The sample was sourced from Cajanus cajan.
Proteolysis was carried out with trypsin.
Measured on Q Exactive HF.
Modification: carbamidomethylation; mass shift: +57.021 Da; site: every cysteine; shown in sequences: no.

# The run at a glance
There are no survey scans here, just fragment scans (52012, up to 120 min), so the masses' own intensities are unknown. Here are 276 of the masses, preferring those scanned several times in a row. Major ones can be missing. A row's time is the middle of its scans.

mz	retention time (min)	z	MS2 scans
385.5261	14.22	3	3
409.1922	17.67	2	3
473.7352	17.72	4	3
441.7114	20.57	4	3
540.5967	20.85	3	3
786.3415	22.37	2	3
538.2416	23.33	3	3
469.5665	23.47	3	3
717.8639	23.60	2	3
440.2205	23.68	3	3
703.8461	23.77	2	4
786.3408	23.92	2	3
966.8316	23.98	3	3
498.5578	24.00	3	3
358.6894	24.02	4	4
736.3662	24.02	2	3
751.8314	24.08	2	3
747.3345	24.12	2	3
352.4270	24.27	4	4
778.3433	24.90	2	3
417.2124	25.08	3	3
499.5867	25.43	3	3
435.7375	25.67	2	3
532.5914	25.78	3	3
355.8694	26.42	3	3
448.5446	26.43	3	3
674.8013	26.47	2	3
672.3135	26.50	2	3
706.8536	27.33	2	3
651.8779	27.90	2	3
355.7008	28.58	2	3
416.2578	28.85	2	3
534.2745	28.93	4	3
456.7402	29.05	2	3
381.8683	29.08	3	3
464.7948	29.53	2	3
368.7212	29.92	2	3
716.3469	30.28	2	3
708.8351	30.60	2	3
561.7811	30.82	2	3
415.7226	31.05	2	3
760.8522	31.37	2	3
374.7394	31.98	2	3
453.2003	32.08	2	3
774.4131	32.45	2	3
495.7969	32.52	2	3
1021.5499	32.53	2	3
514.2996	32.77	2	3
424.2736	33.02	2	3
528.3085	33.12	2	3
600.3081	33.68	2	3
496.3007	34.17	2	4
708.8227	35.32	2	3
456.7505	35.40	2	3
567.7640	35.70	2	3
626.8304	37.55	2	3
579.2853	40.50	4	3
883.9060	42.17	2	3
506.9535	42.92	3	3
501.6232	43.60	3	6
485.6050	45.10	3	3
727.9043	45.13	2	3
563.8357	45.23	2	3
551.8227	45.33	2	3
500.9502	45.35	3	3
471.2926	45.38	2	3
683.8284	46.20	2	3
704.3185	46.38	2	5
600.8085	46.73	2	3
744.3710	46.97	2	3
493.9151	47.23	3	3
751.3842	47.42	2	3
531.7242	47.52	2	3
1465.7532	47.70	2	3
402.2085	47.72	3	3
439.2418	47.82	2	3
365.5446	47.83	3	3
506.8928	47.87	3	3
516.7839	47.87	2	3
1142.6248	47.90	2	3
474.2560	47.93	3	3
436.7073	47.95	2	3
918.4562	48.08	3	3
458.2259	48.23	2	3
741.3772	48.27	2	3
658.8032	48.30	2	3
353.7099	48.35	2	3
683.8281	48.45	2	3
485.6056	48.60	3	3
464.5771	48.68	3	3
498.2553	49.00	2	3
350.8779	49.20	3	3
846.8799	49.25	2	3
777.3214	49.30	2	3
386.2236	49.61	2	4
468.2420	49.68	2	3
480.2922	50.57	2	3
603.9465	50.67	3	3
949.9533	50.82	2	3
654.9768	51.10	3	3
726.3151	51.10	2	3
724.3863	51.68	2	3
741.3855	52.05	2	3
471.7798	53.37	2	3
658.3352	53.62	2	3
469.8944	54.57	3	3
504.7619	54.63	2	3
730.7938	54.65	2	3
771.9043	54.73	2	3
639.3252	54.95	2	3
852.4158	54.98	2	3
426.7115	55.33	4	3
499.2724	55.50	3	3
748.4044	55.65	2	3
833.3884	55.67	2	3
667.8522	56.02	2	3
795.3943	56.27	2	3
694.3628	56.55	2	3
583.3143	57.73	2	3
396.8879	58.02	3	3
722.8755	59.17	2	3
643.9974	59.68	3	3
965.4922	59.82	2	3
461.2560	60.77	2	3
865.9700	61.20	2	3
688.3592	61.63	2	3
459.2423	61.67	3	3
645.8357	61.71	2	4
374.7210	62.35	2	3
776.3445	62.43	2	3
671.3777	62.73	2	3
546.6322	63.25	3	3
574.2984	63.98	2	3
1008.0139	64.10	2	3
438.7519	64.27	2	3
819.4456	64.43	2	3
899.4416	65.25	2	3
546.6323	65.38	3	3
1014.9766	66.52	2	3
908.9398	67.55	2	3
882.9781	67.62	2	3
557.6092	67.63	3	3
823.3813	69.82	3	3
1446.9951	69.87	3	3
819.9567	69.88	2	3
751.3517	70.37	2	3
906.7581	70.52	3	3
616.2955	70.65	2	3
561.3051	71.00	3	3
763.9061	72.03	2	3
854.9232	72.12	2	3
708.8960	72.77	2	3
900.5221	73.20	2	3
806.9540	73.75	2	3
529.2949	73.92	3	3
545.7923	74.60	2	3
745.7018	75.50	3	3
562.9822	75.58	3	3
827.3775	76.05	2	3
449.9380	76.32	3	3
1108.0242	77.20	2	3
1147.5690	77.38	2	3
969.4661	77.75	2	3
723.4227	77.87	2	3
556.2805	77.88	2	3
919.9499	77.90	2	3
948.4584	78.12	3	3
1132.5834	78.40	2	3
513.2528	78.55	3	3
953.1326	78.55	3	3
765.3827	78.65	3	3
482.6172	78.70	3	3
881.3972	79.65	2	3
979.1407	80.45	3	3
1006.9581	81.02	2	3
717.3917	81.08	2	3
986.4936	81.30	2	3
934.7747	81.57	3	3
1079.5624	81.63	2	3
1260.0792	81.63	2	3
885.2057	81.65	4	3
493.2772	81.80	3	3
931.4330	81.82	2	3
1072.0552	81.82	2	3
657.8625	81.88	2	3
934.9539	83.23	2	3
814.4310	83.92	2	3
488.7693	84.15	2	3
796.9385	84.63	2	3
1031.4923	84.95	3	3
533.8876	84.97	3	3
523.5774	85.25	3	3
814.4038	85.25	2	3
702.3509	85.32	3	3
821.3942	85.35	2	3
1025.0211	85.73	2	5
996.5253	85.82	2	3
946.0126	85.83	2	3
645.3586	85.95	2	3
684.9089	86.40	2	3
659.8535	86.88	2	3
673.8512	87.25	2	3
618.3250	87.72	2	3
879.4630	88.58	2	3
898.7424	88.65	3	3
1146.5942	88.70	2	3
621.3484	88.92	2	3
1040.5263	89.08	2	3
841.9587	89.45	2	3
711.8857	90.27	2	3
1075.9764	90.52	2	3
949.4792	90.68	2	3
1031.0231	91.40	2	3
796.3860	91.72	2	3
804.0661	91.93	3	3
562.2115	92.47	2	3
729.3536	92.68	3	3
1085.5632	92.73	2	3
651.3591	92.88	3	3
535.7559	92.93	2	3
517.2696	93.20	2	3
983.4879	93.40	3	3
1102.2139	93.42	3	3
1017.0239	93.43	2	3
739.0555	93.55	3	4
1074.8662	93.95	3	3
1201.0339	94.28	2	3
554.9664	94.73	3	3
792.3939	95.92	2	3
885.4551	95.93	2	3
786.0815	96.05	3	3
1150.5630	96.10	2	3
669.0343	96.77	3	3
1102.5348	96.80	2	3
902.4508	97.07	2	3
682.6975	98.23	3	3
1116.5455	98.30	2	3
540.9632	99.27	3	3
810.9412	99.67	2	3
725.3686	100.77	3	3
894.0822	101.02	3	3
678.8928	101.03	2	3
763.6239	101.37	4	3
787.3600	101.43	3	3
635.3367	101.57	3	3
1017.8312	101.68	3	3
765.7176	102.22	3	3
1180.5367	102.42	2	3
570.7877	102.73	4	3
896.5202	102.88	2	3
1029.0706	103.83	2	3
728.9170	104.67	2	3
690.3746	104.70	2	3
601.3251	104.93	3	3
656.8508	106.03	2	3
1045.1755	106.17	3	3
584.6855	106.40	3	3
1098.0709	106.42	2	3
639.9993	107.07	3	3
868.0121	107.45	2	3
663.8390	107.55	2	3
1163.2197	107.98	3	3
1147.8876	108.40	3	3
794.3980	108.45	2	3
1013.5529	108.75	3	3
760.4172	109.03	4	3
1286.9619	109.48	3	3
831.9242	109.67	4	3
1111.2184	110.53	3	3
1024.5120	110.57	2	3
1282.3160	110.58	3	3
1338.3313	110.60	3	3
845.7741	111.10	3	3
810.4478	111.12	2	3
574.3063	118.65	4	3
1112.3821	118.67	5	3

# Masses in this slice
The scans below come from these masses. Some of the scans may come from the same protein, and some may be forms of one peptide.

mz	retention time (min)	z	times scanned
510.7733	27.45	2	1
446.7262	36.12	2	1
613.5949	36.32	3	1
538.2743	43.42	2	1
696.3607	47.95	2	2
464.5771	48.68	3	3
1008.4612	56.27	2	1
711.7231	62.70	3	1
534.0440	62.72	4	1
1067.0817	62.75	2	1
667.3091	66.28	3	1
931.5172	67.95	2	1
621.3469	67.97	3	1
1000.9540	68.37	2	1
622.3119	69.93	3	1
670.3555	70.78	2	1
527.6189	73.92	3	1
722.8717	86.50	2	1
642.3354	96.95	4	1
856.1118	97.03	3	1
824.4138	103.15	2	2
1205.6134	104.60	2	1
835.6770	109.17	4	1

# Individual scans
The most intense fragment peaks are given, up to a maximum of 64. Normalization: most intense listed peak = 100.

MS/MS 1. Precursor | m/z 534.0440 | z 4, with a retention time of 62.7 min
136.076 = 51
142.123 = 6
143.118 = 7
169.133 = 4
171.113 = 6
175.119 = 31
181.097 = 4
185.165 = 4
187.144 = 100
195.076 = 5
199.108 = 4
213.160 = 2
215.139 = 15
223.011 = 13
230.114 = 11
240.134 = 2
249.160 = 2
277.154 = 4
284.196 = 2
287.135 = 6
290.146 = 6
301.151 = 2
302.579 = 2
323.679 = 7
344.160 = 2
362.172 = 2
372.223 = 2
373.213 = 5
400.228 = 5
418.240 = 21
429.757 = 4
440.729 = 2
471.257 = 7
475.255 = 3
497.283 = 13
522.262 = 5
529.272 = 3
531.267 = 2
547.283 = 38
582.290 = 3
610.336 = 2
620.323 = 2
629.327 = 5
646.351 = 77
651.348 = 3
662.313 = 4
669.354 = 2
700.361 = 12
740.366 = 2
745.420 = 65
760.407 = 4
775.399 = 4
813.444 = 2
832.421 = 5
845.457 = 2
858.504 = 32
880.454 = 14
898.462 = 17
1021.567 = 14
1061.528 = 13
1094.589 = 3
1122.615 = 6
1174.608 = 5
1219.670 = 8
Suggested sequence: TLTQGLKGDPTYLVVEKDR
Probability correct: 99%
Source protein: plastoquinol--plastocyanin reductase (KK1_014174, A0A151SVC1)
Ion assignments: 187.144 a2, 646.351 y5, 745.420 y6, 136.076 immonium Y, 547.283 y4, 858.504 y7, 175.119 y1, 418.240 y3, 215.139 b2, 1021.567 y8, 230.114 int(TQ), 1219.670 y10, 143.118 int(GL-CO), 323.679 y5++, 171.113 int(GL), 287.135 int(TQG), 1122.615 y9, 290.146 y2, 400.228 y3-H2O, 373.213 y6++, 629.327 y5-NH3, 199.108 int(PT), 277.154 int(YL), 185.165 int(LV-CO), 181.097 int(PT-H2O), 429.757 y7++, 760.407 y13++, 529.272 y4-H2O, 1094.589 b11-H2O, 475.255 int(PTYL), 362.172 int(PTY), 610.336 y10++, 249.160 int(YL-CO), 213.160 int(LV), 301.151 int(KGD), 344.160 int(PTY-H2O), 845.457 y15++

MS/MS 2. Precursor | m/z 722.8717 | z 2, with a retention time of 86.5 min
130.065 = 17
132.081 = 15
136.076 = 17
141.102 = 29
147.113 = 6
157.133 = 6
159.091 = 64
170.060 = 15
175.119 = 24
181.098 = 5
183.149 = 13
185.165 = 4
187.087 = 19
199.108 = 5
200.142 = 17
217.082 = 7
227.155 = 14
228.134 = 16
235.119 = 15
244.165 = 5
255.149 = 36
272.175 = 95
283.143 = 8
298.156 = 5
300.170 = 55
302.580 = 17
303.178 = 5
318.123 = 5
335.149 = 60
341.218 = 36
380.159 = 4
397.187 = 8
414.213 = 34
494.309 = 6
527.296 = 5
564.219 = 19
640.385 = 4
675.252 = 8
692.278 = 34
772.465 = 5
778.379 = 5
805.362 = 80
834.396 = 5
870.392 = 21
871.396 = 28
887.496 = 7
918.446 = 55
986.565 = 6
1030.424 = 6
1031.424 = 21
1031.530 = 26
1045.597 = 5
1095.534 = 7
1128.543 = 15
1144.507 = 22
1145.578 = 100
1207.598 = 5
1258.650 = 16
Suggested sequence: WINLLIQNDCR
Probability correct: 99%
Source protein: glycerate dehydrogenase (KK1_008367, A0A151TQ93)
Ion assignments: 1145.578 y9, 272.175 a2, 805.362 y6, 159.091 immonium W, 335.149 y2, 300.170 b2, 918.446 y7, 341.218 int(INL), 414.213 b3, 692.278 y5, 1031.530 y8, 175.119 y1, 564.219 y4, 228.134 int(IN), 1258.650 y10, 1128.543 y9-NH3, 397.187 b3-NH3, 675.252 y5-NH3, 527.296 b4, 318.123 y2-NH3, 640.385 b5

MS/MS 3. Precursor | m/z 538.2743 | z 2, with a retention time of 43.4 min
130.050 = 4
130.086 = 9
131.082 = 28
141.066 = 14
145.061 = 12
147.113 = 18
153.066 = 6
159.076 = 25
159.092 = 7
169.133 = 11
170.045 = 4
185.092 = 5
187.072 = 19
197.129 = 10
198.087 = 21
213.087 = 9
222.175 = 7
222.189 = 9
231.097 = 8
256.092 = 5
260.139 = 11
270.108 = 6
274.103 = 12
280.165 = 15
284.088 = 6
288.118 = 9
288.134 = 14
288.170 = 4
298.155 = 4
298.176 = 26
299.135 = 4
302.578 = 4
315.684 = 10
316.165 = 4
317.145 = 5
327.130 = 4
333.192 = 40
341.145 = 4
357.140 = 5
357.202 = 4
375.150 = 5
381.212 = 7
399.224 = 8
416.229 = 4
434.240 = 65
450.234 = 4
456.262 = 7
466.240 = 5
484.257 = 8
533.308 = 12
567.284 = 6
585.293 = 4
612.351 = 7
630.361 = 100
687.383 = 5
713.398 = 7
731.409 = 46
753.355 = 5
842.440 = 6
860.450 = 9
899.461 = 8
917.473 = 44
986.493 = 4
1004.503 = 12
Suggested sequence: ASGETPVTWK
Probability correct: 99%
Source protein: glycerate dehydrogenase (KK1_008367, A0A151TQ93)
Ion assignments: 630.361 y5, 434.240 y3, 731.409 y6, 917.473 y8, 333.192 y2, 131.082 a2, 298.176 int(TPV), 159.076 b2, 198.087 b3-H2O, 187.072 int(GE), 147.113 y1, 280.165 int(TPV-H2O), 141.066 b2-H2O, 288.134 int(TW), 145.061 int(SG), 1004.503 y9, 274.103 int(SGE), 533.308 y4, 260.139 int(TW-CO), 169.133 int(PV-CO), 197.129 int(PV), 315.684 y5++, 288.118 int(GET), 213.087 int(ET-H2O), 860.450 y7, 130.086 y1-NH3, 899.461 y8-H2O, 399.224 int(TPVT), 231.097 int(ET), 484.257 int(PVTW), 612.351 y5-H2O, 713.398 y6-H2O, 159.092 immonium W, 842.440 y7-H2O, 270.108 int(GET-H2O), 375.150 int(SGET), 256.092 int(SGE-H2O), 986.493 y9-H2O, 316.165 y2-NH3, 450.234 y8-H2O++, 416.229 y3-H2O, 327.130 b4-H2O, 357.202 y6-H2O++

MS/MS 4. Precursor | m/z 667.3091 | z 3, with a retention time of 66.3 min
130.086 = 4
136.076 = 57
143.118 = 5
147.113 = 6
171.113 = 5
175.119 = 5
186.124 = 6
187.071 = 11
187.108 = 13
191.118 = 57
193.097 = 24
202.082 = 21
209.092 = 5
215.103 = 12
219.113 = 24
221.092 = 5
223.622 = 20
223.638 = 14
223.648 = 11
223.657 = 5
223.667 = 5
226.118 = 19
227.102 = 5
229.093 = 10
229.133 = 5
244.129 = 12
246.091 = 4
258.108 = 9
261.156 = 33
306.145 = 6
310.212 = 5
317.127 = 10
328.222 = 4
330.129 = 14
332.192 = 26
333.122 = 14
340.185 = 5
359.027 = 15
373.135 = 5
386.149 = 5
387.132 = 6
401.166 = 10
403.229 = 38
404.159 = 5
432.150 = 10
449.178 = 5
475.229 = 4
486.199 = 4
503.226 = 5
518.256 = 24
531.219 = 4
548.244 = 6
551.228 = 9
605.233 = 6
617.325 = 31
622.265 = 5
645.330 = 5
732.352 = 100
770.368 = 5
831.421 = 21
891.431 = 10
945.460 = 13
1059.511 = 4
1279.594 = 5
Suggested sequence: AFSNMAVGYNNVDVDAANK
Probability correct: 99%
Source protein: glycerate dehydrogenase (KK1_008367, A0A151TQ93)
Ion assignments: 732.352 y7, 191.118 a2, 136.076 immonium Y, 403.229 y4, 261.156 y2, 617.325 y6, 332.192 y3, 193.097 int(GY-CO), 219.113 b2, 518.256 y5, 831.421 y8, 202.082 int(SN), 330.129 int(DVD), 333.122 int(SNM), 187.108 int(VD-CO), 945.460 y9, 244.129 y2-NH3, 215.103 int(VD), 187.071 int(DA), 401.166 int(DVDA), 317.127 int(NMA), 229.093 int(NN), 551.228 b5, 258.108 int(DAA), 605.233 b6-NH3, 147.113 y1, 306.145 b3, 404.159 int(SNMA), 171.113 int(AV), 221.092 int(GY), 143.118 int(AV-CO), 622.265 b6, 1279.594 y12, 449.178 int(GYNN), 246.091 int(NM), 130.086 y1-NH3, 1059.511 y10

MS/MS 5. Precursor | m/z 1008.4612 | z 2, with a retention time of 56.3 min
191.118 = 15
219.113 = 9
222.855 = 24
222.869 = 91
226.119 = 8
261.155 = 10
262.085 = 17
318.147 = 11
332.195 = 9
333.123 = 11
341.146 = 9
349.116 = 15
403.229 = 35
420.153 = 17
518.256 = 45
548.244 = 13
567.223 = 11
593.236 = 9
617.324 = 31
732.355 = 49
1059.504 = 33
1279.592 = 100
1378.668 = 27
Against scan 4, the neutral mass is about 16.00 Da heavier. Recurring here: that scan's y2, y3, y4, y5, y6, y7, y10 and y12. Moved by the same mass: scan 4's b5 to 567.223.
Suggested sequence: AFSNM[Oxidation]AVGYNNVDVDAANK
Probability correct: 99%
Source protein: glycerate dehydrogenase (KK1_008367, A0A151TQ93)
Ion assignments: 1279.592 y12, 732.355 y7, 518.256 y5, 403.229 y4, 1059.504 y10, 617.324 y6, 1378.668 y13, 420.153 int(SNM[Oxidation]A), 262.085 int(NM[Oxidation]), 349.116 int(SNM[Oxidation]), 191.118 a2, 567.223 b5, 333.123 int(NM[Oxidation]A), 318.147 int(M[Oxidation]AV), 261.155 y2, 219.113 b2, 332.195 y3

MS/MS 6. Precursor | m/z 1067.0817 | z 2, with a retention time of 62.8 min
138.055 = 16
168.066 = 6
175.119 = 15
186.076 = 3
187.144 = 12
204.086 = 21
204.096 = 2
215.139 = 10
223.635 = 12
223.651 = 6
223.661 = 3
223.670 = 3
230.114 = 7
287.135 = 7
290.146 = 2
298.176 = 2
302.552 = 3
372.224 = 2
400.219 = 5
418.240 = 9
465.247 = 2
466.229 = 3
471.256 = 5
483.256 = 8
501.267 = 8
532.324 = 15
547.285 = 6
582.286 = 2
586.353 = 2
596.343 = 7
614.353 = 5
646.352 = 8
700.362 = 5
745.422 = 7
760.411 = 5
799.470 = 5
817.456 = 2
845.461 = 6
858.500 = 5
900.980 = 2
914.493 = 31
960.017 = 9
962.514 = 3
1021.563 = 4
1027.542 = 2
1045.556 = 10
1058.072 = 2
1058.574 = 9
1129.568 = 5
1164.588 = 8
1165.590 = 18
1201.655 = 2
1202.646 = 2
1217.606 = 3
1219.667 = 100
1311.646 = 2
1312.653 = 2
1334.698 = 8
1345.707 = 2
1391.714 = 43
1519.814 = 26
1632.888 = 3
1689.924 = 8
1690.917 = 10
Same neutral mass as scan 1, at another charge and at about the same time. Shared peaks include that scan's y4, y5, y6, y7, y8, y10, y13++ and y15++.
Suggested sequence: TLTQGLKGDPTYLVVEKDR
Probability correct: 99%
Source protein: plastoquinol--plastocyanin reductase (KK1_014174, A0A151SVC1)
Ion assignments: 1219.667 y10, 1391.714 y12, 914.493 b9, 1519.814 y13, 175.119 y1, 187.144 a2, 1690.917 y15 iso1, 215.139 b2, 960.017 y17++, 1058.574 parent-NH3++, 418.240 y3, 646.352 y5, 1334.698 y11, 501.267 b5, 483.256 b5-H2O, 1689.924 y15, 230.114 int(TQ), 745.422 y6, 287.135 int(TQG), 596.343 b6-H2O, 845.461 y15++, 547.285 y4, 760.411 y13++, 400.219 int(LTQG), 799.470 b8, 614.353 b6, 858.500 y7, 1021.563 y8, 1632.888 y14, 900.980 y16-NH3++, 298.176 b3-H2O, 586.353 a6, 1202.646 y10-NH3, 290.146 y2, 1058.072 parent-H2O++, 1201.655 y10-H2O

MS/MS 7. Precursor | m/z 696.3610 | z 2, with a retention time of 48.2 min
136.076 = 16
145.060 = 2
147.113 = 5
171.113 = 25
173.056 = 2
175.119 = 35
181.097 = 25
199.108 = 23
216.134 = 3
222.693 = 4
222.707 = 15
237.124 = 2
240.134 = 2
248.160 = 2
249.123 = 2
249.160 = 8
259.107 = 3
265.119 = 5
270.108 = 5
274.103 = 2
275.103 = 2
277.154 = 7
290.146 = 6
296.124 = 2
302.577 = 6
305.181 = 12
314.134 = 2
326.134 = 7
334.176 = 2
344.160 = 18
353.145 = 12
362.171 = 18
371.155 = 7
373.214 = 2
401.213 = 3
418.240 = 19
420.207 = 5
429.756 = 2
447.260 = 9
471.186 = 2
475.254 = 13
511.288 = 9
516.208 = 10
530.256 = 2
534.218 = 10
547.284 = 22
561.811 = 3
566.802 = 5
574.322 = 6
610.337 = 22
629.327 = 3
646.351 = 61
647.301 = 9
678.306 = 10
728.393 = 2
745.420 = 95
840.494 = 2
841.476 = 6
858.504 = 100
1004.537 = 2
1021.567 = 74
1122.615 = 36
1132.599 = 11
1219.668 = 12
Compared with scan 1, the neutral mass is about 741.44 Da lighter. Recurring here: scan 1's y6, y6++, y7, y7++, y8, y9, y10 and y10++.
Suggested sequence: GDPTYLVVEKDR
Probability correct: 99%
Source protein: plastoquinol--plastocyanin reductase (KK1_014174, A0A151SVC1)
Ion assignments: 858.504 y7, 745.420 y6, 1021.567 y8, 646.351 y5, 1122.615 y9, 175.119 y1, 181.097 int(PT-H2O), 171.113 int(PT-CO), 199.108 int(PT), 610.337 y10++, 547.284 y4, 418.240 y3, 344.160 int(PTY-H2O), 362.171 int(PTY), 136.076 immonium Y, 475.254 int(PTYL), 1219.668 y10, 353.145 b4-H2O, 516.208 b5-H2O, 534.218 b5, 511.288 y8++, 647.301 b6, 249.160 int(YL-CO), 371.155 b4, 277.154 int(YL), 290.146 y2, 574.322 int(PTYLV), 841.476 y7-NH3, 270.108 b3, 265.119 int(TY), 629.327 y5-NH3, 561.811 y9++, 401.213 y3-NH3, 429.756 y7++, 1004.537 y8-NH3, 728.393 y6-NH3, 173.056 b2, 373.214 y6++, 314.134 int(DPT), 530.256 y4-NH3, 145.060 a2, 296.124 int(DPT-H2O), 840.494 y7-H2O, 237.124 int(TY-CO)

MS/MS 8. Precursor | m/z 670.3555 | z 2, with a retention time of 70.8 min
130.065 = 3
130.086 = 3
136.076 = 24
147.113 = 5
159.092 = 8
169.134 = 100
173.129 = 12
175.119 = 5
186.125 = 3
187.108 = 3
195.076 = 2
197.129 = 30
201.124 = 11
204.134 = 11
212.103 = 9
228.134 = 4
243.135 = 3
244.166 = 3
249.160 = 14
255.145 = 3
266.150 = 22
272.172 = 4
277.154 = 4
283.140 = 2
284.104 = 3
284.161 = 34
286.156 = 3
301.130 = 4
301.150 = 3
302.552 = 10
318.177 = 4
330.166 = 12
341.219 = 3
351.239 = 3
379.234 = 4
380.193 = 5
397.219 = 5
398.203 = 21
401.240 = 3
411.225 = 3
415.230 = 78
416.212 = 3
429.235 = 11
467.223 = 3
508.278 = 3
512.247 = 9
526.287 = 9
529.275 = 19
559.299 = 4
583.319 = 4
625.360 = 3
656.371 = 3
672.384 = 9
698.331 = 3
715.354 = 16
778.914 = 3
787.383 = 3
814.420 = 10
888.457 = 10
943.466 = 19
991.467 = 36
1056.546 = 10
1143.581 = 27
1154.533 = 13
Suggested sequence: PVSIEVWNPNGK
Probability correct: 99%
Source protein: glycerate dehydrogenase (KK1_008367, A0A151TQ93)
Ion assignments: 169.134 a2, 415.230 y4, 284.161 b3, 197.129 b2, 1143.581 y10, 266.150 b3-H2O, 398.203 y4-NH3, 529.275 y5, 943.466 y8, 715.354 y6, 173.129 int(SI-CO), 330.166 int(SIE), 429.235 int(VSIE), 204.134 y2, 201.124 int(SI), 1056.546 y9, 814.420 y7, 526.287 b5, 212.103 int(NP), 512.247 y5-NH3, 159.092 immonium W, 397.219 y4-H2O, 147.113 y1, 379.234 b4-H2O, 301.130 int(WN), 318.177 y3, 187.108 y2-NH3, 301.150 y3-NH3, 243.135 int(IE), 625.360 b6, 698.331 y6-NH3, 130.086 y1-NH3, 286.156 int(VW), 508.278 b5-H2O, 186.125 y2-H2O

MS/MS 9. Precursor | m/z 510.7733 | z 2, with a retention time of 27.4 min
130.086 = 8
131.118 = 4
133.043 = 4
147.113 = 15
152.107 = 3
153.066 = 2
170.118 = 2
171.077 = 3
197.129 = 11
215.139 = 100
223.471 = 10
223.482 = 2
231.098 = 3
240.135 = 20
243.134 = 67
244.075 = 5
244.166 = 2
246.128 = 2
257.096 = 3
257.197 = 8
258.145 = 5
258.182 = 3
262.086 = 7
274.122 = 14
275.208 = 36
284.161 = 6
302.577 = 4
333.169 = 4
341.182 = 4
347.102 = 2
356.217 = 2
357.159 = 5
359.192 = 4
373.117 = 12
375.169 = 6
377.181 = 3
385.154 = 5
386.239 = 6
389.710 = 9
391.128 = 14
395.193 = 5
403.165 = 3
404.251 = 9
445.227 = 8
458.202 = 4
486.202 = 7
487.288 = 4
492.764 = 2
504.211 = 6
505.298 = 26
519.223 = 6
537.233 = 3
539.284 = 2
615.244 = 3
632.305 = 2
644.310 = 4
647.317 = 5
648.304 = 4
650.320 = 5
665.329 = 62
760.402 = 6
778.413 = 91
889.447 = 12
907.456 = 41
Suggested sequence: LEICTEKK
Probability correct: 99%
Source protein: glycerate dehydrogenase (KK1_008367, A0A151TQ93)
Ion assignments: 215.139 a2, 778.413 y6, 243.134 b2, 665.329 y5, 907.456 y7, 275.208 y2, 505.298 y4, 240.135 int(EK-H2O), 147.113 y1, 274.122 int(IC), 391.128 int(CTE), 889.447 y7-H2O, 373.117 int(CTE-H2O), 389.710 y6++, 404.251 y3, 130.086 y1-NH3, 257.197 y2-H2O, 445.227 y7-H2O++, 262.086 int(CT), 760.402 y6-H2O, 504.211 int(EICT), 375.169 int(ICT), 519.223 int(CTEK), 386.239 y3-H2O, 647.317 y5-H2O, 385.154 int(EIC-H2O), 258.145 int(EK), 244.075 int(CT-H2O), 357.159 int(ICT-H2O), 333.169 y5++, 648.304 y5-NH3, 341.182 int(TEK-H2O), 133.043 immonium C(cam), 359.192 int(TEK), 487.288 y4-H2O, 403.165 int(EIC), 231.098 int(TE), 258.182 y2-NH3, 246.128 int(IC-CO), 356.217 b3

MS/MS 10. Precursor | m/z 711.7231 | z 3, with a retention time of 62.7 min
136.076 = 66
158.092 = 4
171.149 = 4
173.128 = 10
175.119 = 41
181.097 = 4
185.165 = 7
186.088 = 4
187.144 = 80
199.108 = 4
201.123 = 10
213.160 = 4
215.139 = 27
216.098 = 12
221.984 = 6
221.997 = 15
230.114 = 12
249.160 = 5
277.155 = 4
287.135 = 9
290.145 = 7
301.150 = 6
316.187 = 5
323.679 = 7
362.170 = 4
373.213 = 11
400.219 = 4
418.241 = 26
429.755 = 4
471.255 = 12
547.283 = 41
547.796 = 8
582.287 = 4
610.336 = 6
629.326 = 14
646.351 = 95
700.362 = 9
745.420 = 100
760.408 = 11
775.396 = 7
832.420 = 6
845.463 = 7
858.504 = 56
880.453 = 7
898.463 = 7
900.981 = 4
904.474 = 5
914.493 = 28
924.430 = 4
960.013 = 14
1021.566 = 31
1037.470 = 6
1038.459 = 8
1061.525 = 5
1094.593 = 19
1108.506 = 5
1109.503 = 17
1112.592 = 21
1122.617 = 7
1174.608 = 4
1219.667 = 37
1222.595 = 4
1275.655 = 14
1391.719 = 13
Same neutral mass as scan 1, at another charge and at about the same time. Shared peaks include scan 1's y7, y7++, y8, y9, y10, y10++, y13++ and y15++.
Suggested sequence: TLTQGLKGDPTYLVVEKDR
Probability correct: 99%
Source protein: plastoquinol--plastocyanin reductase (KK1_014174, A0A151SVC1)
Ion assignments: 745.420 y6, 646.351 y5, 187.144 a2, 136.076 immonium Y, 858.504 y7, 547.283 y4, 175.119 y1, 1219.667 y10, 1021.566 y8, 914.493 b9, 215.139 b2, 418.241 y3, 1112.592 b11, 1094.593 b11-H2O, 1275.655 b12, 629.326 y5-NH3, 960.013 y17++, 1391.719 y12, 230.114 int(TQ), 760.408 y13++, 373.213 y6++, 287.135 int(TQG), 547.796 b11-H2O++, 185.165 int(LV-CO), 1122.617 y9, 290.145 y2, 845.463 y15++, 323.679 y5++, 610.336 y10++, 301.150 int(KGD), 316.187 b3, 249.160 int(YL-CO), 400.219 int(LTQG), 158.092 y1-NH3, 429.755 y7++, 213.160 int(LV), 900.981 y16-NH3++, 277.155 int(YL), 199.108 int(PT), 362.170 int(PTY), 186.088 int(QG), 181.097 int(PT-H2O)

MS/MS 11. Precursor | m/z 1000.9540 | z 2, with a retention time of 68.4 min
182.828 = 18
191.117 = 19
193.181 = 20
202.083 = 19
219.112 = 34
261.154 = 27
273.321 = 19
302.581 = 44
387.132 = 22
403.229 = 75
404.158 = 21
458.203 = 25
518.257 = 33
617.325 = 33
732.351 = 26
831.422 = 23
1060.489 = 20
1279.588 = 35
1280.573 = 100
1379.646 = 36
Compared with scan 4, the neutral mass is about 0.99 Da heavier. Recurring here: scan 4's b2, y2, y4, y5, y6, y7 and y8. Moved by the same mass: scan 4's y10 to 1060.489, y12 to 1280.573.
Suggested sequence: AFSNMAVGYNN[Deamidated]VDVDAANK
Probability correct: 75%
Alternatives: AFSNMAVGYN[Deamidated]NVDVDAANK 25%
Too few site-determining ions to place the modification firmly.
Source protein: glycerate dehydrogenase (KK1_008367, A0A151TQ93)
Ion assignments, assuming the first: 1280.573 y12, 403.229 y4, 1379.646 y13, 219.112 b2, 518.257 y5, 617.325 y6, 261.154 y2, 732.351 y7, 831.422 y8, 404.158 int(SNMA), 1060.489 y10, 202.083 int(SN), 191.117 a2

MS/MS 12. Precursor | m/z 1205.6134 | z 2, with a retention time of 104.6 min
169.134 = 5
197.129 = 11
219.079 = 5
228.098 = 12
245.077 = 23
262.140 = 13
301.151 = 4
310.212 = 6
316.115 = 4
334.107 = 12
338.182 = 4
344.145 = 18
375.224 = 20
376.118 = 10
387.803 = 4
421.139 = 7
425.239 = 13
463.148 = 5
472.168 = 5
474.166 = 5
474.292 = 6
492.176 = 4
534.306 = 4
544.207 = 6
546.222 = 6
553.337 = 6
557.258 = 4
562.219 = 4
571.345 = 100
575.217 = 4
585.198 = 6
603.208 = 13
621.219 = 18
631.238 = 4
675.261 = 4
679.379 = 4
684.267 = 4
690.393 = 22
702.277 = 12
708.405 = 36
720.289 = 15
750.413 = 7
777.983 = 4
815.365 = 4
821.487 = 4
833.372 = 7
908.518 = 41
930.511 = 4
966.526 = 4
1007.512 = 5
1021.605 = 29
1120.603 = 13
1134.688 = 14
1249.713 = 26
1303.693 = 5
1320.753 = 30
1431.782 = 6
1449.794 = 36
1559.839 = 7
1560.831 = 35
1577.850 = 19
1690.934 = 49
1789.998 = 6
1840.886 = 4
Suggested sequence: ASSMDEVLQEADIISLHPVLDK
Probability correct: 99%
Source protein: glycerate dehydrogenase (KK1_008367, A0A151TQ93)
Ion assignments: 571.345 y5, 1690.934 y15, 908.518 y8, 1449.794 y13, 708.405 y6, 1560.831 y14-NH3, 1320.753 y12, 1021.605 y9, 1249.713 y11, 245.077 int(DE), 690.393 y6-H2O, 375.224 y3, 1577.850 y14, 344.145 int(DEV), 621.219 b6, 720.289 b7, 1134.688 y10, 603.208 b6-H2O, 425.239 int(PVLD), 262.140 y2, 228.098 b3-H2O, 334.107 int(SMD), 702.277 b7-H2O, 197.129 int(PV), 376.118 int(MDE), 421.139 int(SSMD), 833.372 b8, 1559.839 y14-H2O, 310.212 int(PVL), 553.337 y5-H2O, 474.292 y4, 1789.998 y16, 1431.782 y13-H2O, 474.166 b5-H2O, 169.134 int(PV-CO), 463.148 int(SMDE), 219.079 int(SM), 338.182 int(SLH), 821.487 y7, 316.115 int(EAD), 492.176 b5, 815.365 b8-H2O

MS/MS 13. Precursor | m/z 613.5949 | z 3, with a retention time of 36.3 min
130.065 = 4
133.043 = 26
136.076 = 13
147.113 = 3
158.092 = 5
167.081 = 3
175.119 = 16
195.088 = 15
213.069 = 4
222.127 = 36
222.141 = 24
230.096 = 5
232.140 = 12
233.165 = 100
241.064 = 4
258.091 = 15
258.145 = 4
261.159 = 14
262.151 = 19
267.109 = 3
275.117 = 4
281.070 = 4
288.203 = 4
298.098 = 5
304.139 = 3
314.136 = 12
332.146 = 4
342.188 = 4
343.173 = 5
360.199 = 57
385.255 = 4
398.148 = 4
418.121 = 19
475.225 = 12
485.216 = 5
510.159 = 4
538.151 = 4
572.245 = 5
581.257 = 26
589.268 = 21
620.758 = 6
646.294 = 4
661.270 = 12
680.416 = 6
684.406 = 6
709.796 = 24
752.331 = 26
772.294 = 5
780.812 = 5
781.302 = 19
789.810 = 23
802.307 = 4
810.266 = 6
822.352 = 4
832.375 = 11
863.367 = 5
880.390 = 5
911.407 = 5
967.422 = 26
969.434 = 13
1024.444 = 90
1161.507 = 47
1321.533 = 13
Suggested sequence: FICPCHGSQYNDQGR
Probability correct: 99%
Source protein: plastoquinol--plastocyanin reductase (KK1_014174, A0A151SVC1)
Ion assignments: 233.165 a2, 1024.444 y9, 360.199 y3, 1161.507 y10, 752.331 y6, 967.422 y8, 581.257 y10++, 133.043 immonium C(cam), 709.796 y12++, 789.810 y13++, 589.268 y5, 418.121 int(CPC), 781.302 y13-NH3++, 175.119 y1, 258.091 int(CP), 195.088 int(HG), 261.159 b2, 1321.533 y11, 136.076 immonium Y, 475.225 y4, 232.140 y2, 661.270 y11++, 298.098 int(CH), 880.390 y7, 780.812 y13-H2O++, 863.367 y7-NH3, 572.245 y5-NH3, 158.092 y1-NH3, 343.173 y3-NH3, 230.096 int(CP-CO), 342.188 y3-H2O

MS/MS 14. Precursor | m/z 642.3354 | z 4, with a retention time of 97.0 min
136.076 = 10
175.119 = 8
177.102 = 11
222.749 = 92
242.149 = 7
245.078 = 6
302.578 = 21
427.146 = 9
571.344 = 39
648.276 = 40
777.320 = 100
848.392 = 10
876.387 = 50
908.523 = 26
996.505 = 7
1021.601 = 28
Relative to scan 12, the neutral mass is about 156.10 Da heavier. Shared peaks include that scan's y5, y8 and y9. Moved by the same mass: scan 12's b5 to 648.276 (b6 here), b6 to 777.320 (b7 here), b7 to 876.387 (b8 here).
Suggested sequence: RASSMDEVLQEADIISLHPVLDK
Probability correct: 90%
Source protein: glycerate dehydrogenase (KK1_008367, A0A151TQ93)
Ion assignments: 777.320 b7, 876.387 b8, 648.276 b6, 571.344 y5, 1021.601 y9, 908.523 y8, 848.392 a8, 242.149 int(LQ), 245.078 int(DE)

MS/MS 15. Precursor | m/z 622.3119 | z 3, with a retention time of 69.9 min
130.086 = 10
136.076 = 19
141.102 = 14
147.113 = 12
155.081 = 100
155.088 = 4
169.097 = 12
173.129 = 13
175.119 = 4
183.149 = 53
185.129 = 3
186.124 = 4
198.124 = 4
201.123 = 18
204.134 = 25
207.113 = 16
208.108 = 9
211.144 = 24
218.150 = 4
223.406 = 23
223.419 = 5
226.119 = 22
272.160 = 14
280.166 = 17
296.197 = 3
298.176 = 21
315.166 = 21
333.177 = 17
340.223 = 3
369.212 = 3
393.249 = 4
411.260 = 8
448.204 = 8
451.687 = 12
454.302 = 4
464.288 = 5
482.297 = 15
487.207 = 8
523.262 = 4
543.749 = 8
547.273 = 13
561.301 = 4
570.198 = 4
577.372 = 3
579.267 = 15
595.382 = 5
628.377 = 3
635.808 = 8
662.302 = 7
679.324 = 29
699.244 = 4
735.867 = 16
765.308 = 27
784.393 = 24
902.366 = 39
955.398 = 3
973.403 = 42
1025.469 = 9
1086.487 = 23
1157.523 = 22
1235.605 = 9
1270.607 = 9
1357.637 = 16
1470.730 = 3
Suggested sequence: GPAPLSLALAHCDIDEGK picked at isotope +1
Probability correct: 80%
Alternatives: GPAPLSLAALHCDIDEGK picked at isotope +1 5%
The peaks leave doubt about the order of one residue pair.
Source protein: plastoquinol--plastocyanin reductase (KK1_014174, A0A151SVC1), if the peptide is right
Ion assignments, assuming the first: 155.081 b2, 973.403 y8, 204.134 y2, 226.119 b3, 1157.523 y10, 298.176 int(PLS), 315.166 y3-H2O, 333.177 y3, 280.166 int(PLS-H2O), 482.297 int(PLSLA), 579.267 y10++, 272.160 int(SLA), 147.113 y1, 130.086 y1-NH3, 208.108 b3-H2O, 448.204 y4, 487.207 y8++, 411.260 int(PLSL), 595.382 int(PLSLAL), 198.124 a3, 186.124 y2-H2O, 369.212 int(APLS), 955.398 y8-H2O

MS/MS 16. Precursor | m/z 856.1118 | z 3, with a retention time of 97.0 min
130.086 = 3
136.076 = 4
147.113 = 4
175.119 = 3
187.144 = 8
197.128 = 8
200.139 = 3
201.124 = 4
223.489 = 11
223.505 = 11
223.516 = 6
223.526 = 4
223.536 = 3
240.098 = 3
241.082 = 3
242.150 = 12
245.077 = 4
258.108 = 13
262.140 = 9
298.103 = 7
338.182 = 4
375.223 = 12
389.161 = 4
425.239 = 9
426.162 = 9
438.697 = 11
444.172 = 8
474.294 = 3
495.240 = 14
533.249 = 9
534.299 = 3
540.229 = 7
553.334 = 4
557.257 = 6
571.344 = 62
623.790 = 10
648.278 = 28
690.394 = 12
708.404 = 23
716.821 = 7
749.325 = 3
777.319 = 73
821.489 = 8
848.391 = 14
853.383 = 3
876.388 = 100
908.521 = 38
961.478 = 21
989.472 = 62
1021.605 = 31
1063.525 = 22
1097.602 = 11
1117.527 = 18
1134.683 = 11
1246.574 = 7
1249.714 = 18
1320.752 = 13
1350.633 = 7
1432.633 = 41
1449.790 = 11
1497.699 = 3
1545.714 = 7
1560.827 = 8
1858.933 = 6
The same neutral mass as scan 14, at another charge and at about the same time. Recurring here: scan 14's b6, b7, b8, y5, y8 and y9.
Suggested sequence: RASSMDEVLQEADIISLHPVLDK
Probability correct: 99%
Source protein: glycerate dehydrogenase (KK1_008367, A0A151TQ93)
Ion assignments: 876.388 b8, 777.319 b7, 571.344 y5, 989.472 b9, 1432.633 b13, 908.521 y8, 1021.605 y9, 648.278 b6, 708.404 y6, 961.478 a9, 1117.527 b10, 1249.714 y11, 495.240 b9++, 848.391 a8, 1320.752 y12, 258.108 int(QE), 690.394 y6-H2O, 242.150 int(LQ), 375.223 y3, 1134.683 y10, 1449.790 y13, 438.697 b8++, 623.790 b11++, 425.239 int(PVLD), 533.249 b5, 262.140 y2, 444.172 int(QEAD), 1560.827 y14-NH3, 821.489 y7, 197.128 int(PV), 1545.714 b14, 1246.574 b11, 716.821 b13++, 1858.933 b17, 147.113 y1, 553.334 y5-H2O, 389.161 b7++, 245.077 int(DE), 338.182 int(SLH), 201.124 int(IS), 474.294 y4, 749.325 a7, 240.098 int(QE-H2O), 130.086 y1-NH3

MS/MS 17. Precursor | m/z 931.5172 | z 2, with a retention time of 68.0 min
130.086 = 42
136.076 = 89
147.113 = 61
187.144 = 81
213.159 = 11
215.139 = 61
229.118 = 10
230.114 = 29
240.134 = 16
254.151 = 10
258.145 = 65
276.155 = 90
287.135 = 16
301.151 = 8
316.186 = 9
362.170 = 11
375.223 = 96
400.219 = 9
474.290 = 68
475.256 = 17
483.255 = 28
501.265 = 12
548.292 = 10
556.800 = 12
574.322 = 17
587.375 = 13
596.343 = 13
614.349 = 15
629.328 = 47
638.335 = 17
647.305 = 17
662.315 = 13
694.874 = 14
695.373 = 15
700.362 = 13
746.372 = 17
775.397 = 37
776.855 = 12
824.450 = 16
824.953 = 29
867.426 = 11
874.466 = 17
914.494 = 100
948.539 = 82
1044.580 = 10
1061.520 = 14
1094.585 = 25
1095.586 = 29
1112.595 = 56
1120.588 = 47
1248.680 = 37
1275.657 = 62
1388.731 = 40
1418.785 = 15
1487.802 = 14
Relative to scan 1, the neutral mass is about 271.13 Da lighter. The peaks in common include that scan's b2. Moved by the same mass: scan 1's y3 to 147.113 (y1 here), y4 to 276.155 (y2 here), y5 to 375.223 (y3 here), y6 to 474.290 (y4 here), y7 to 587.375 (y5 here).
Suggested sequence: TLTQGLKGDPTYLVVEK
Probability correct: 99%
Source protein: plastoquinol--plastocyanin reductase (KK1_014174, A0A151SVC1)
Ion assignments: 914.494 b9, 375.223 y3, 276.155 y2, 136.076 immonium Y, 948.539 y8, 187.144 a2, 474.290 y4, 258.145 y2-H2O, 1275.657 b12, 147.113 y1, 215.139 b2, 1112.595 b11, 629.328 b12-H2O++, 1120.588 y10, 130.086 y1-NH3, 1388.731 b13, 1248.680 y11, 1095.586 b11-H2O iso1, 824.953 y15++ iso1, 230.114 int(TQ), 483.255 b5-H2O, 1094.585 b11-H2O, 638.335 b12++, 475.256 int(PTYL), 574.322 int(PTYLV), 287.135 int(TQG), 824.450 y15++, 1418.785 y13, 695.373 b13++ iso1, 614.349 b6, 1487.802 b14, 694.874 b13++, 596.343 b6-H2O, 587.375 y5, 556.800 b11++, 501.265 b5, 362.170 int(PTY), 213.159 int(LV), 548.292 b11-NH3++, 229.118 int(VE), 400.219 int(LTQG), 316.186 b3, 301.151 int(KGD)

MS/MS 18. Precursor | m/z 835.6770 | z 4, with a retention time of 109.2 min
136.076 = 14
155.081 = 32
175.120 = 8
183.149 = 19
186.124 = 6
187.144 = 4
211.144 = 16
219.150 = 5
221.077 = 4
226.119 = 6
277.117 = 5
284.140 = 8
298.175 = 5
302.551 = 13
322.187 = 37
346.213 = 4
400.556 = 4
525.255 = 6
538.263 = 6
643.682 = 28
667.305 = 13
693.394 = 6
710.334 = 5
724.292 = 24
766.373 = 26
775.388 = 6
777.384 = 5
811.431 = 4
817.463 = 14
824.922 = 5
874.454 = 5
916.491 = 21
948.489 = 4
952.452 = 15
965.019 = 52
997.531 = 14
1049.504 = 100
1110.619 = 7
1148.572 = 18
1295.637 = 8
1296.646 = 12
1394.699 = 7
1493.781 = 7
Suggested sequence: GPAPLSLALAHCDIDEGKVVFVPWVETDFR picked at isotope +1
Probability correct: 90%
Source protein: plastoquinol--plastocyanin reductase (KK1_014174, A0A151SVC1)
Ion assignments: 1049.504 y8, 322.187 y2, 155.081 b2, 766.373 y6, 183.149 int(PL-CO), 1148.572 y9, 211.144 int(PL), 952.452 y7, 667.305 y5, 1296.646 y10 iso1, 284.140 int(PW), 1295.637 y10, 175.120 y1, 1394.699 y11, 1493.781 y12, 186.124 int(GK), 226.119 b3, 525.255 y8++, 538.263 y4, 298.175 int(PLS), 346.213 int(VVF)

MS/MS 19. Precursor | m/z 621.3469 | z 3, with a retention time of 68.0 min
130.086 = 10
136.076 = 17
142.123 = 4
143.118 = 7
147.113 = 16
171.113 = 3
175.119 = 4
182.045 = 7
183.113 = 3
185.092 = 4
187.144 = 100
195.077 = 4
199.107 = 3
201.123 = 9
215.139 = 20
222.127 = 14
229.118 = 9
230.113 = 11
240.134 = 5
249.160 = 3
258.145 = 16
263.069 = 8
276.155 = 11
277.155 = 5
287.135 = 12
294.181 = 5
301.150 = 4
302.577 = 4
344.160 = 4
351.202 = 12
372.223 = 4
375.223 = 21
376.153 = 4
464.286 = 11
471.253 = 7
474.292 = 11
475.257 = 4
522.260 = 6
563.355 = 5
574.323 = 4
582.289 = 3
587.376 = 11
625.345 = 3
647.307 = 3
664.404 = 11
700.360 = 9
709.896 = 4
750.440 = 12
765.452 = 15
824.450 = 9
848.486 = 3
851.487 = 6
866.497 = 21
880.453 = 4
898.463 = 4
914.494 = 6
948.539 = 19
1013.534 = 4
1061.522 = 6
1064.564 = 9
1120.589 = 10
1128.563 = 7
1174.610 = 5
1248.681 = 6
Same neutral mass as scan 17, in a different charge state and at about the same time. Shared peaks include scan 17's y2, y3, y4, y5, y8, y10, y11 and y15++.
Suggested sequence: TLTQGLKGDPTYLVVEK
Probability correct: 99%
Source protein: plastoquinol--plastocyanin reductase (KK1_014174, A0A151SVC1)
Ion assignments: 187.144 a2, 375.223 y3, 215.139 b2, 948.539 y8, 136.076 immonium Y, 147.113 y1, 258.145 y2-H2O, 287.135 int(TQG), 750.440 y6, 474.292 y4, 276.155 y2, 230.113 int(TQ), 587.376 y5, 1120.589 y10, 130.086 y1-NH3, 824.450 y15++, 143.118 int(GL-CO), 1248.681 y11, 851.487 y7, 914.494 b9, 277.155 int(YL), 574.323 int(PTYLV), 475.257 int(PTYL), 709.896 y13++, 301.150 int(KGD), 199.107 int(PT), 249.160 int(YL-CO), 171.113 int(GL)
Probably mixed in: IDM[Oxidation]TTTVLGFK/2 at m/z 621.33, with 229.118 b2, 294.181 y2, 351.202 y3, 376.153 b3, 464.286 y4, 563.355 y5, 664.404 y6, 765.452 y7, 866.497 y8, 1013.534 y9, 1128.563 y10

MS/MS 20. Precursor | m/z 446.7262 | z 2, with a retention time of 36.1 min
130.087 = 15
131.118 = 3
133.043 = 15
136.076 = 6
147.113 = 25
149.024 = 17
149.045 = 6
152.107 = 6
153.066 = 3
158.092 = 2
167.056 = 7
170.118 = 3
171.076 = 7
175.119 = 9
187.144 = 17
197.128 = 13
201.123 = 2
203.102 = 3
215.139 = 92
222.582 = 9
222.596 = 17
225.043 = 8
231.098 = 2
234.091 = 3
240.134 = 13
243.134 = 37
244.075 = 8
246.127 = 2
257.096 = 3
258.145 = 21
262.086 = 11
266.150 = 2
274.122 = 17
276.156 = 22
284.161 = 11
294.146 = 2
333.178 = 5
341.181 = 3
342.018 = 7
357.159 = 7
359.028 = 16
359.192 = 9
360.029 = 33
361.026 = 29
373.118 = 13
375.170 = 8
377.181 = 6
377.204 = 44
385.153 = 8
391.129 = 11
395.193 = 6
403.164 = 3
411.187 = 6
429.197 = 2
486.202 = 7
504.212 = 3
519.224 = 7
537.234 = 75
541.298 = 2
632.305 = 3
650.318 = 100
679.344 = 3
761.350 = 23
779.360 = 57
Against scan 9, the neutral mass is about 128.09 Da lighter. Shared peaks include that scan's b2 and y1. Moved by the same mass: that scan's y3 to 276.156 (y2 here), y4 to 377.204 (y3 here), y5 to 537.234 (y4 here), y6 to 650.318 (y5 here), y7 to 779.360 (y6 here).
Suggested sequence: LEICTEK
Probability correct: 99%
Source protein: glycerate dehydrogenase (KK1_008367, A0A151TQ93)
Ion assignments: 650.318 y5, 215.139 a2, 537.234 y4, 779.360 y6, 377.204 y3, 243.134 b2, 147.113 y1, 761.350 y6-H2O, 276.156 y2, 258.145 y2-H2O, 274.122 int(IC), 130.087 y1-NH3, 133.043 immonium C(cam), 373.118 int(CTE-H2O), 262.086 int(CT), 391.129 int(CTE), 359.192 y3-H2O, 385.153 int(EIC-H2O), 244.075 int(CT-H2O), 375.170 int(ICT), 519.224 y4-H2O, 357.159 int(ICT-H2O), 203.102 int(TE-CO), 504.212 int(EICT), 403.164 int(EIC), 234.091 int(CT-CO), 632.305 y5-H2O, 246.127 int(IC-CO), 231.098 int(TE)

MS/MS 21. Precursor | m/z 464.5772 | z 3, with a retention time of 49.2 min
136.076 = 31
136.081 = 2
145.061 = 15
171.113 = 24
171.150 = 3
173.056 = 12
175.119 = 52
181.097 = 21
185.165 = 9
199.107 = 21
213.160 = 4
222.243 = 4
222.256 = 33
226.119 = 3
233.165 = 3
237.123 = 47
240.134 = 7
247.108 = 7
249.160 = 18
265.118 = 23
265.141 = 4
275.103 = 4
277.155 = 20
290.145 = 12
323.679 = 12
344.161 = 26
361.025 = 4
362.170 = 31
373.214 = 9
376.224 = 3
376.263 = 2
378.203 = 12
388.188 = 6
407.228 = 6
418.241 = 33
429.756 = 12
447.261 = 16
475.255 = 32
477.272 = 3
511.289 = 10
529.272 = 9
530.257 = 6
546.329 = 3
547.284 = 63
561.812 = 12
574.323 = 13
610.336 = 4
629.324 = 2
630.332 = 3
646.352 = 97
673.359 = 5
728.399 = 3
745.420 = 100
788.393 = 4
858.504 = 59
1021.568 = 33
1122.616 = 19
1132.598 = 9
Same neutral mass as scan 7, at another charge. Recurring here: scan 7's y6++, y7, y7++, y8, y8++, y9, y9++ and y10++.
Suggested sequence: GDPTYLVVEKDR
Probability correct: 99%
Source protein: plastoquinol--plastocyanin reductase (KK1_014174, A0A151SVC1)
Ion assignments: 745.420 y6, 646.352 y5, 547.284 y4, 858.504 y7, 175.119 y1, 237.123 int(TY-CO), 418.241 y3, 1021.568 y8, 475.255 int(PTYL), 362.170 int(PTY), 136.076 immonium Y, 344.161 int(PTY-H2O), 171.113 int(PT-CO), 265.118 int(TY), 181.097 int(PT-H2O), 199.107 int(PT), 277.155 int(YL), 1122.616 y9, 249.160 int(YL-CO), 145.061 a2, 574.323 int(PTYLV), 378.203 int(TYL), 290.145 y2, 173.056 b2, 561.812 y9++, 323.679 y5++, 429.756 y7++, 511.289 y8++, 185.165 int(LV-CO), 373.214 y6++, 529.272 y4-H2O, 247.108 int(TY-H2O), 530.257 y4-NH3, 407.228 y10+++, 265.141 y4-H2O++, 213.160 int(LV), 610.336 y10++, 376.224 int(YLV), 728.399 y6-NH3, 477.272 int(TYLV), 629.324 y5-NH3

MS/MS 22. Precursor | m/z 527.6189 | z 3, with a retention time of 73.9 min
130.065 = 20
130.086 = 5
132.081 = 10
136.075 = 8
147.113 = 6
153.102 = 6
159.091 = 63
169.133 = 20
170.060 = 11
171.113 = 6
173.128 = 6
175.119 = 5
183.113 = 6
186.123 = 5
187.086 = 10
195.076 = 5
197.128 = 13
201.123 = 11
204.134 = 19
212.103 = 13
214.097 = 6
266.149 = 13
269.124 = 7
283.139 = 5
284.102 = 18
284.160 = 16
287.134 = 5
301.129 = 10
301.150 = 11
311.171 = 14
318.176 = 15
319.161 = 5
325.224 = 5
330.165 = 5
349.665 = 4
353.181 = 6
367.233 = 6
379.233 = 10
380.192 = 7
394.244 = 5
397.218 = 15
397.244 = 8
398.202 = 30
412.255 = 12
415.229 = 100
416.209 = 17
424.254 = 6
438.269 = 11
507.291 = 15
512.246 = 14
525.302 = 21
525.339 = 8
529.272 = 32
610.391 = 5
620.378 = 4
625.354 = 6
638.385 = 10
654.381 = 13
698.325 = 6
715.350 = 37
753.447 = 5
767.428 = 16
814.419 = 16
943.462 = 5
Relative to scan 8, the neutral mass is about 241.14 Da heavier. Recurring here: scan 8's y1, y2, y3, y4, y5, y6, y7 and y8. Shifted by that mass: scan 8's b2 to 438.269 (b4 here), b3 to 525.302 (b5 here), b5 to 767.428 (b7 here).
Suggested sequence: [Acetyl]-AKPVSIEVWNPNGK
Probability correct: 99%
Source protein: glycerate dehydrogenase (KK1_008367, A0A151TQ93)
Ion assignments: 415.229 y4, 159.091 immonium W, 715.350 y6, 529.272 y5, 398.202 y4-NH3, 525.302 b5, 169.133 int(PV-CO), 204.134 y2, 284.160 int(PVS), 767.428 b7, 814.419 y7, 318.176 y3, 507.291 b5-H2O, 397.218 y4-H2O, 512.246 y5-NH3, 212.103 int(NP), 266.149 int(PVS-H2O), 197.128 int(PV), 412.255 int(KPVS), 301.150 y3-NH3, 438.269 b4, 201.123 int(SI), 638.385 b6, 301.129 int(WN), 397.244 int(PVSI), 269.124 int(PNG), 173.128 int(SI-CO), 147.113 y1, 698.325 y6-NH3, 625.354 int(PVSIEV), 183.113 int(SI-H2O), 130.086 y1-NH3, 325.224 int(KPV), 330.165 int(SIE), 610.391 a6, 943.462 y8, 186.123 y2-H2O, 349.665 y6-NH3++, 620.378 b6-H2O

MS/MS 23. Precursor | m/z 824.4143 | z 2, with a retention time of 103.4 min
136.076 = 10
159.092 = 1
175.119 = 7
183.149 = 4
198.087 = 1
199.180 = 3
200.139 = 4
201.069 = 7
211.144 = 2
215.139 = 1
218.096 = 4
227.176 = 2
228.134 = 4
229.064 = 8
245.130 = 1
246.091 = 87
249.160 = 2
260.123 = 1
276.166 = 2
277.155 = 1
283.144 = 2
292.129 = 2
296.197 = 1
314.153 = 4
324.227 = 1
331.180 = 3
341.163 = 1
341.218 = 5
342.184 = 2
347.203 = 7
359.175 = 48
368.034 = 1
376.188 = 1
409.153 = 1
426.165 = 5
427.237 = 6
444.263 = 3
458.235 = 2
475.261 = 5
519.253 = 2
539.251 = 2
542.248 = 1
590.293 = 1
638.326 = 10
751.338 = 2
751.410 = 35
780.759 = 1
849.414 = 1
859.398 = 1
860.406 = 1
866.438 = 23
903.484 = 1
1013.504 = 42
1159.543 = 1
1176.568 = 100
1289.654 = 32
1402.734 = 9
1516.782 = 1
Suggested sequence: MNLIYFDLYQATR
Probability correct: 99%
Source protein: glycerate dehydrogenase (KK1_008367, A0A151TQ93)
Ion assignments: 1176.568 y9, 246.091 b2, 359.175 b3, 1013.504 y8, 751.410 y6, 1289.654 y10, 866.438 y7, 638.326 y5, 136.076 immonium Y, 1402.734 y11, 229.064 b2-NH3, 175.119 y1, 347.203 y3, 475.261 y4, 426.165 int(YFD), 341.218 int(NLI), 228.134 int(NL), 200.139 int(NL-CO), 218.096 a2, 199.180 int(LI-CO), 331.180 a3, 292.129 int(YQ), 539.251 int(IYFD), 276.166 y2, 227.176 int(LI), 249.160 int(IY-CO), 458.235 y4-NH3, 341.163 b3-H2O, 1159.543 y9-NH3, 1516.782 y12, 849.414 y7-NH3, 277.155 int(IY), 376.188 int(FDL)

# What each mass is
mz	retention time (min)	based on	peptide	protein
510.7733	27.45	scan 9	LEICTEKK	glycerate dehydrogenase (A0A151TQ93)
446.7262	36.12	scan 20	LEICTEK	glycerate dehydrogenase (A0A151TQ93)
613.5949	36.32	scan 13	FICPCHGSQYNDQGR	plastoquinol--plastocyanin reductase (A0A151SVC1)
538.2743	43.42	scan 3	ASGETPVTWK	glycerate dehydrogenase (A0A151TQ93)
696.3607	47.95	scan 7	GDPTYLVVEKDR	plastoquinol--plastocyanin reductase (A0A151SVC1)
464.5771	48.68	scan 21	GDPTYLVVEKDR	plastoquinol--plastocyanin reductase (A0A151SVC1)
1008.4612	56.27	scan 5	AFSNM[Oxidation]AVGYNNVDVDAANK	glycerate dehydrogenase (A0A151TQ93)
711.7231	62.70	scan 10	TLTQGLKGDPTYLVVEKDR	plastoquinol--plastocyanin reductase (A0A151SVC1)
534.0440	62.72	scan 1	TLTQGLKGDPTYLVVEKDR	plastoquinol--plastocyanin reductase (A0A151SVC1)
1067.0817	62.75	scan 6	TLTQGLKGDPTYLVVEKDR	plastoquinol--plastocyanin reductase (A0A151SVC1)
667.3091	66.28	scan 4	AFSNMAVGYNNVDVDAANK	glycerate dehydrogenase (A0A151TQ93)
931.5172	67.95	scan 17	TLTQGLKGDPTYLVVEK	plastoquinol--plastocyanin reductase (A0A151SVC1)
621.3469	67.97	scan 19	TLTQGLKGDPTYLVVEK	plastoquinol--plastocyanin reductase (A0A151SVC1)
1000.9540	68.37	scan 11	AFSNMAVGYNN[Deamidated]VDVDAANK (site uncertain)	glycerate dehydrogenase (A0A151TQ93)
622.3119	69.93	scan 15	GPAPLSLALAHCDIDEGK picked at isotope +1 (uncertain)	plastoquinol--plastocyanin reductase (A0A151SVC1), if the peptide is right
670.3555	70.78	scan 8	PVSIEVWNPNGK	glycerate dehydrogenase (A0A151TQ93)
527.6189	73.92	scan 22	[Acetyl]-AKPVSIEVWNPNGK	glycerate dehydrogenase (A0A151TQ93)
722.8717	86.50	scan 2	WINLLIQNDCR	glycerate dehydrogenase (A0A151TQ93)
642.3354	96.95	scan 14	RASSMDEVLQEADIISLHPVLDK	glycerate dehydrogenase (A0A151TQ93)
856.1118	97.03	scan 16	RASSMDEVLQEADIISLHPVLDK	glycerate dehydrogenase (A0A151TQ93)
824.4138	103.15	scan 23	MNLIYFDLYQATR	glycerate dehydrogenase (A0A151TQ93)
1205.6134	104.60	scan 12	ASSMDEVLQEADIISLHPVLDK	glycerate dehydrogenase (A0A151TQ93)
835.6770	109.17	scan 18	GPAPLSLALAHCDIDEGKVVFVPWVETDFR picked at isotope +1	plastoquinol--plastocyanin reductase (A0A151SVC1)

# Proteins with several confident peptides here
- Scans 1, 6, 7, 10, 13, 17, 18, 19 and 21: 5 peptides of plastoquinol--plastocyanin reductase (KK1_014174, A0A151SVC1). These scans cover residues 67-85, 112-126 and 130-159 of its 167 residues. Scan 15 may belong here too.
- Scans 2, 3, 4, 5, 8, 9, 11, 12, 14, 16, 20, 22 and 23: 10 peptides of glycerate dehydrogenase (KK1_008367, A0A151TQ93). These scans cover residues 2-15, 29-47, 89-107, 190-202 and 221-253 of its 407 residues.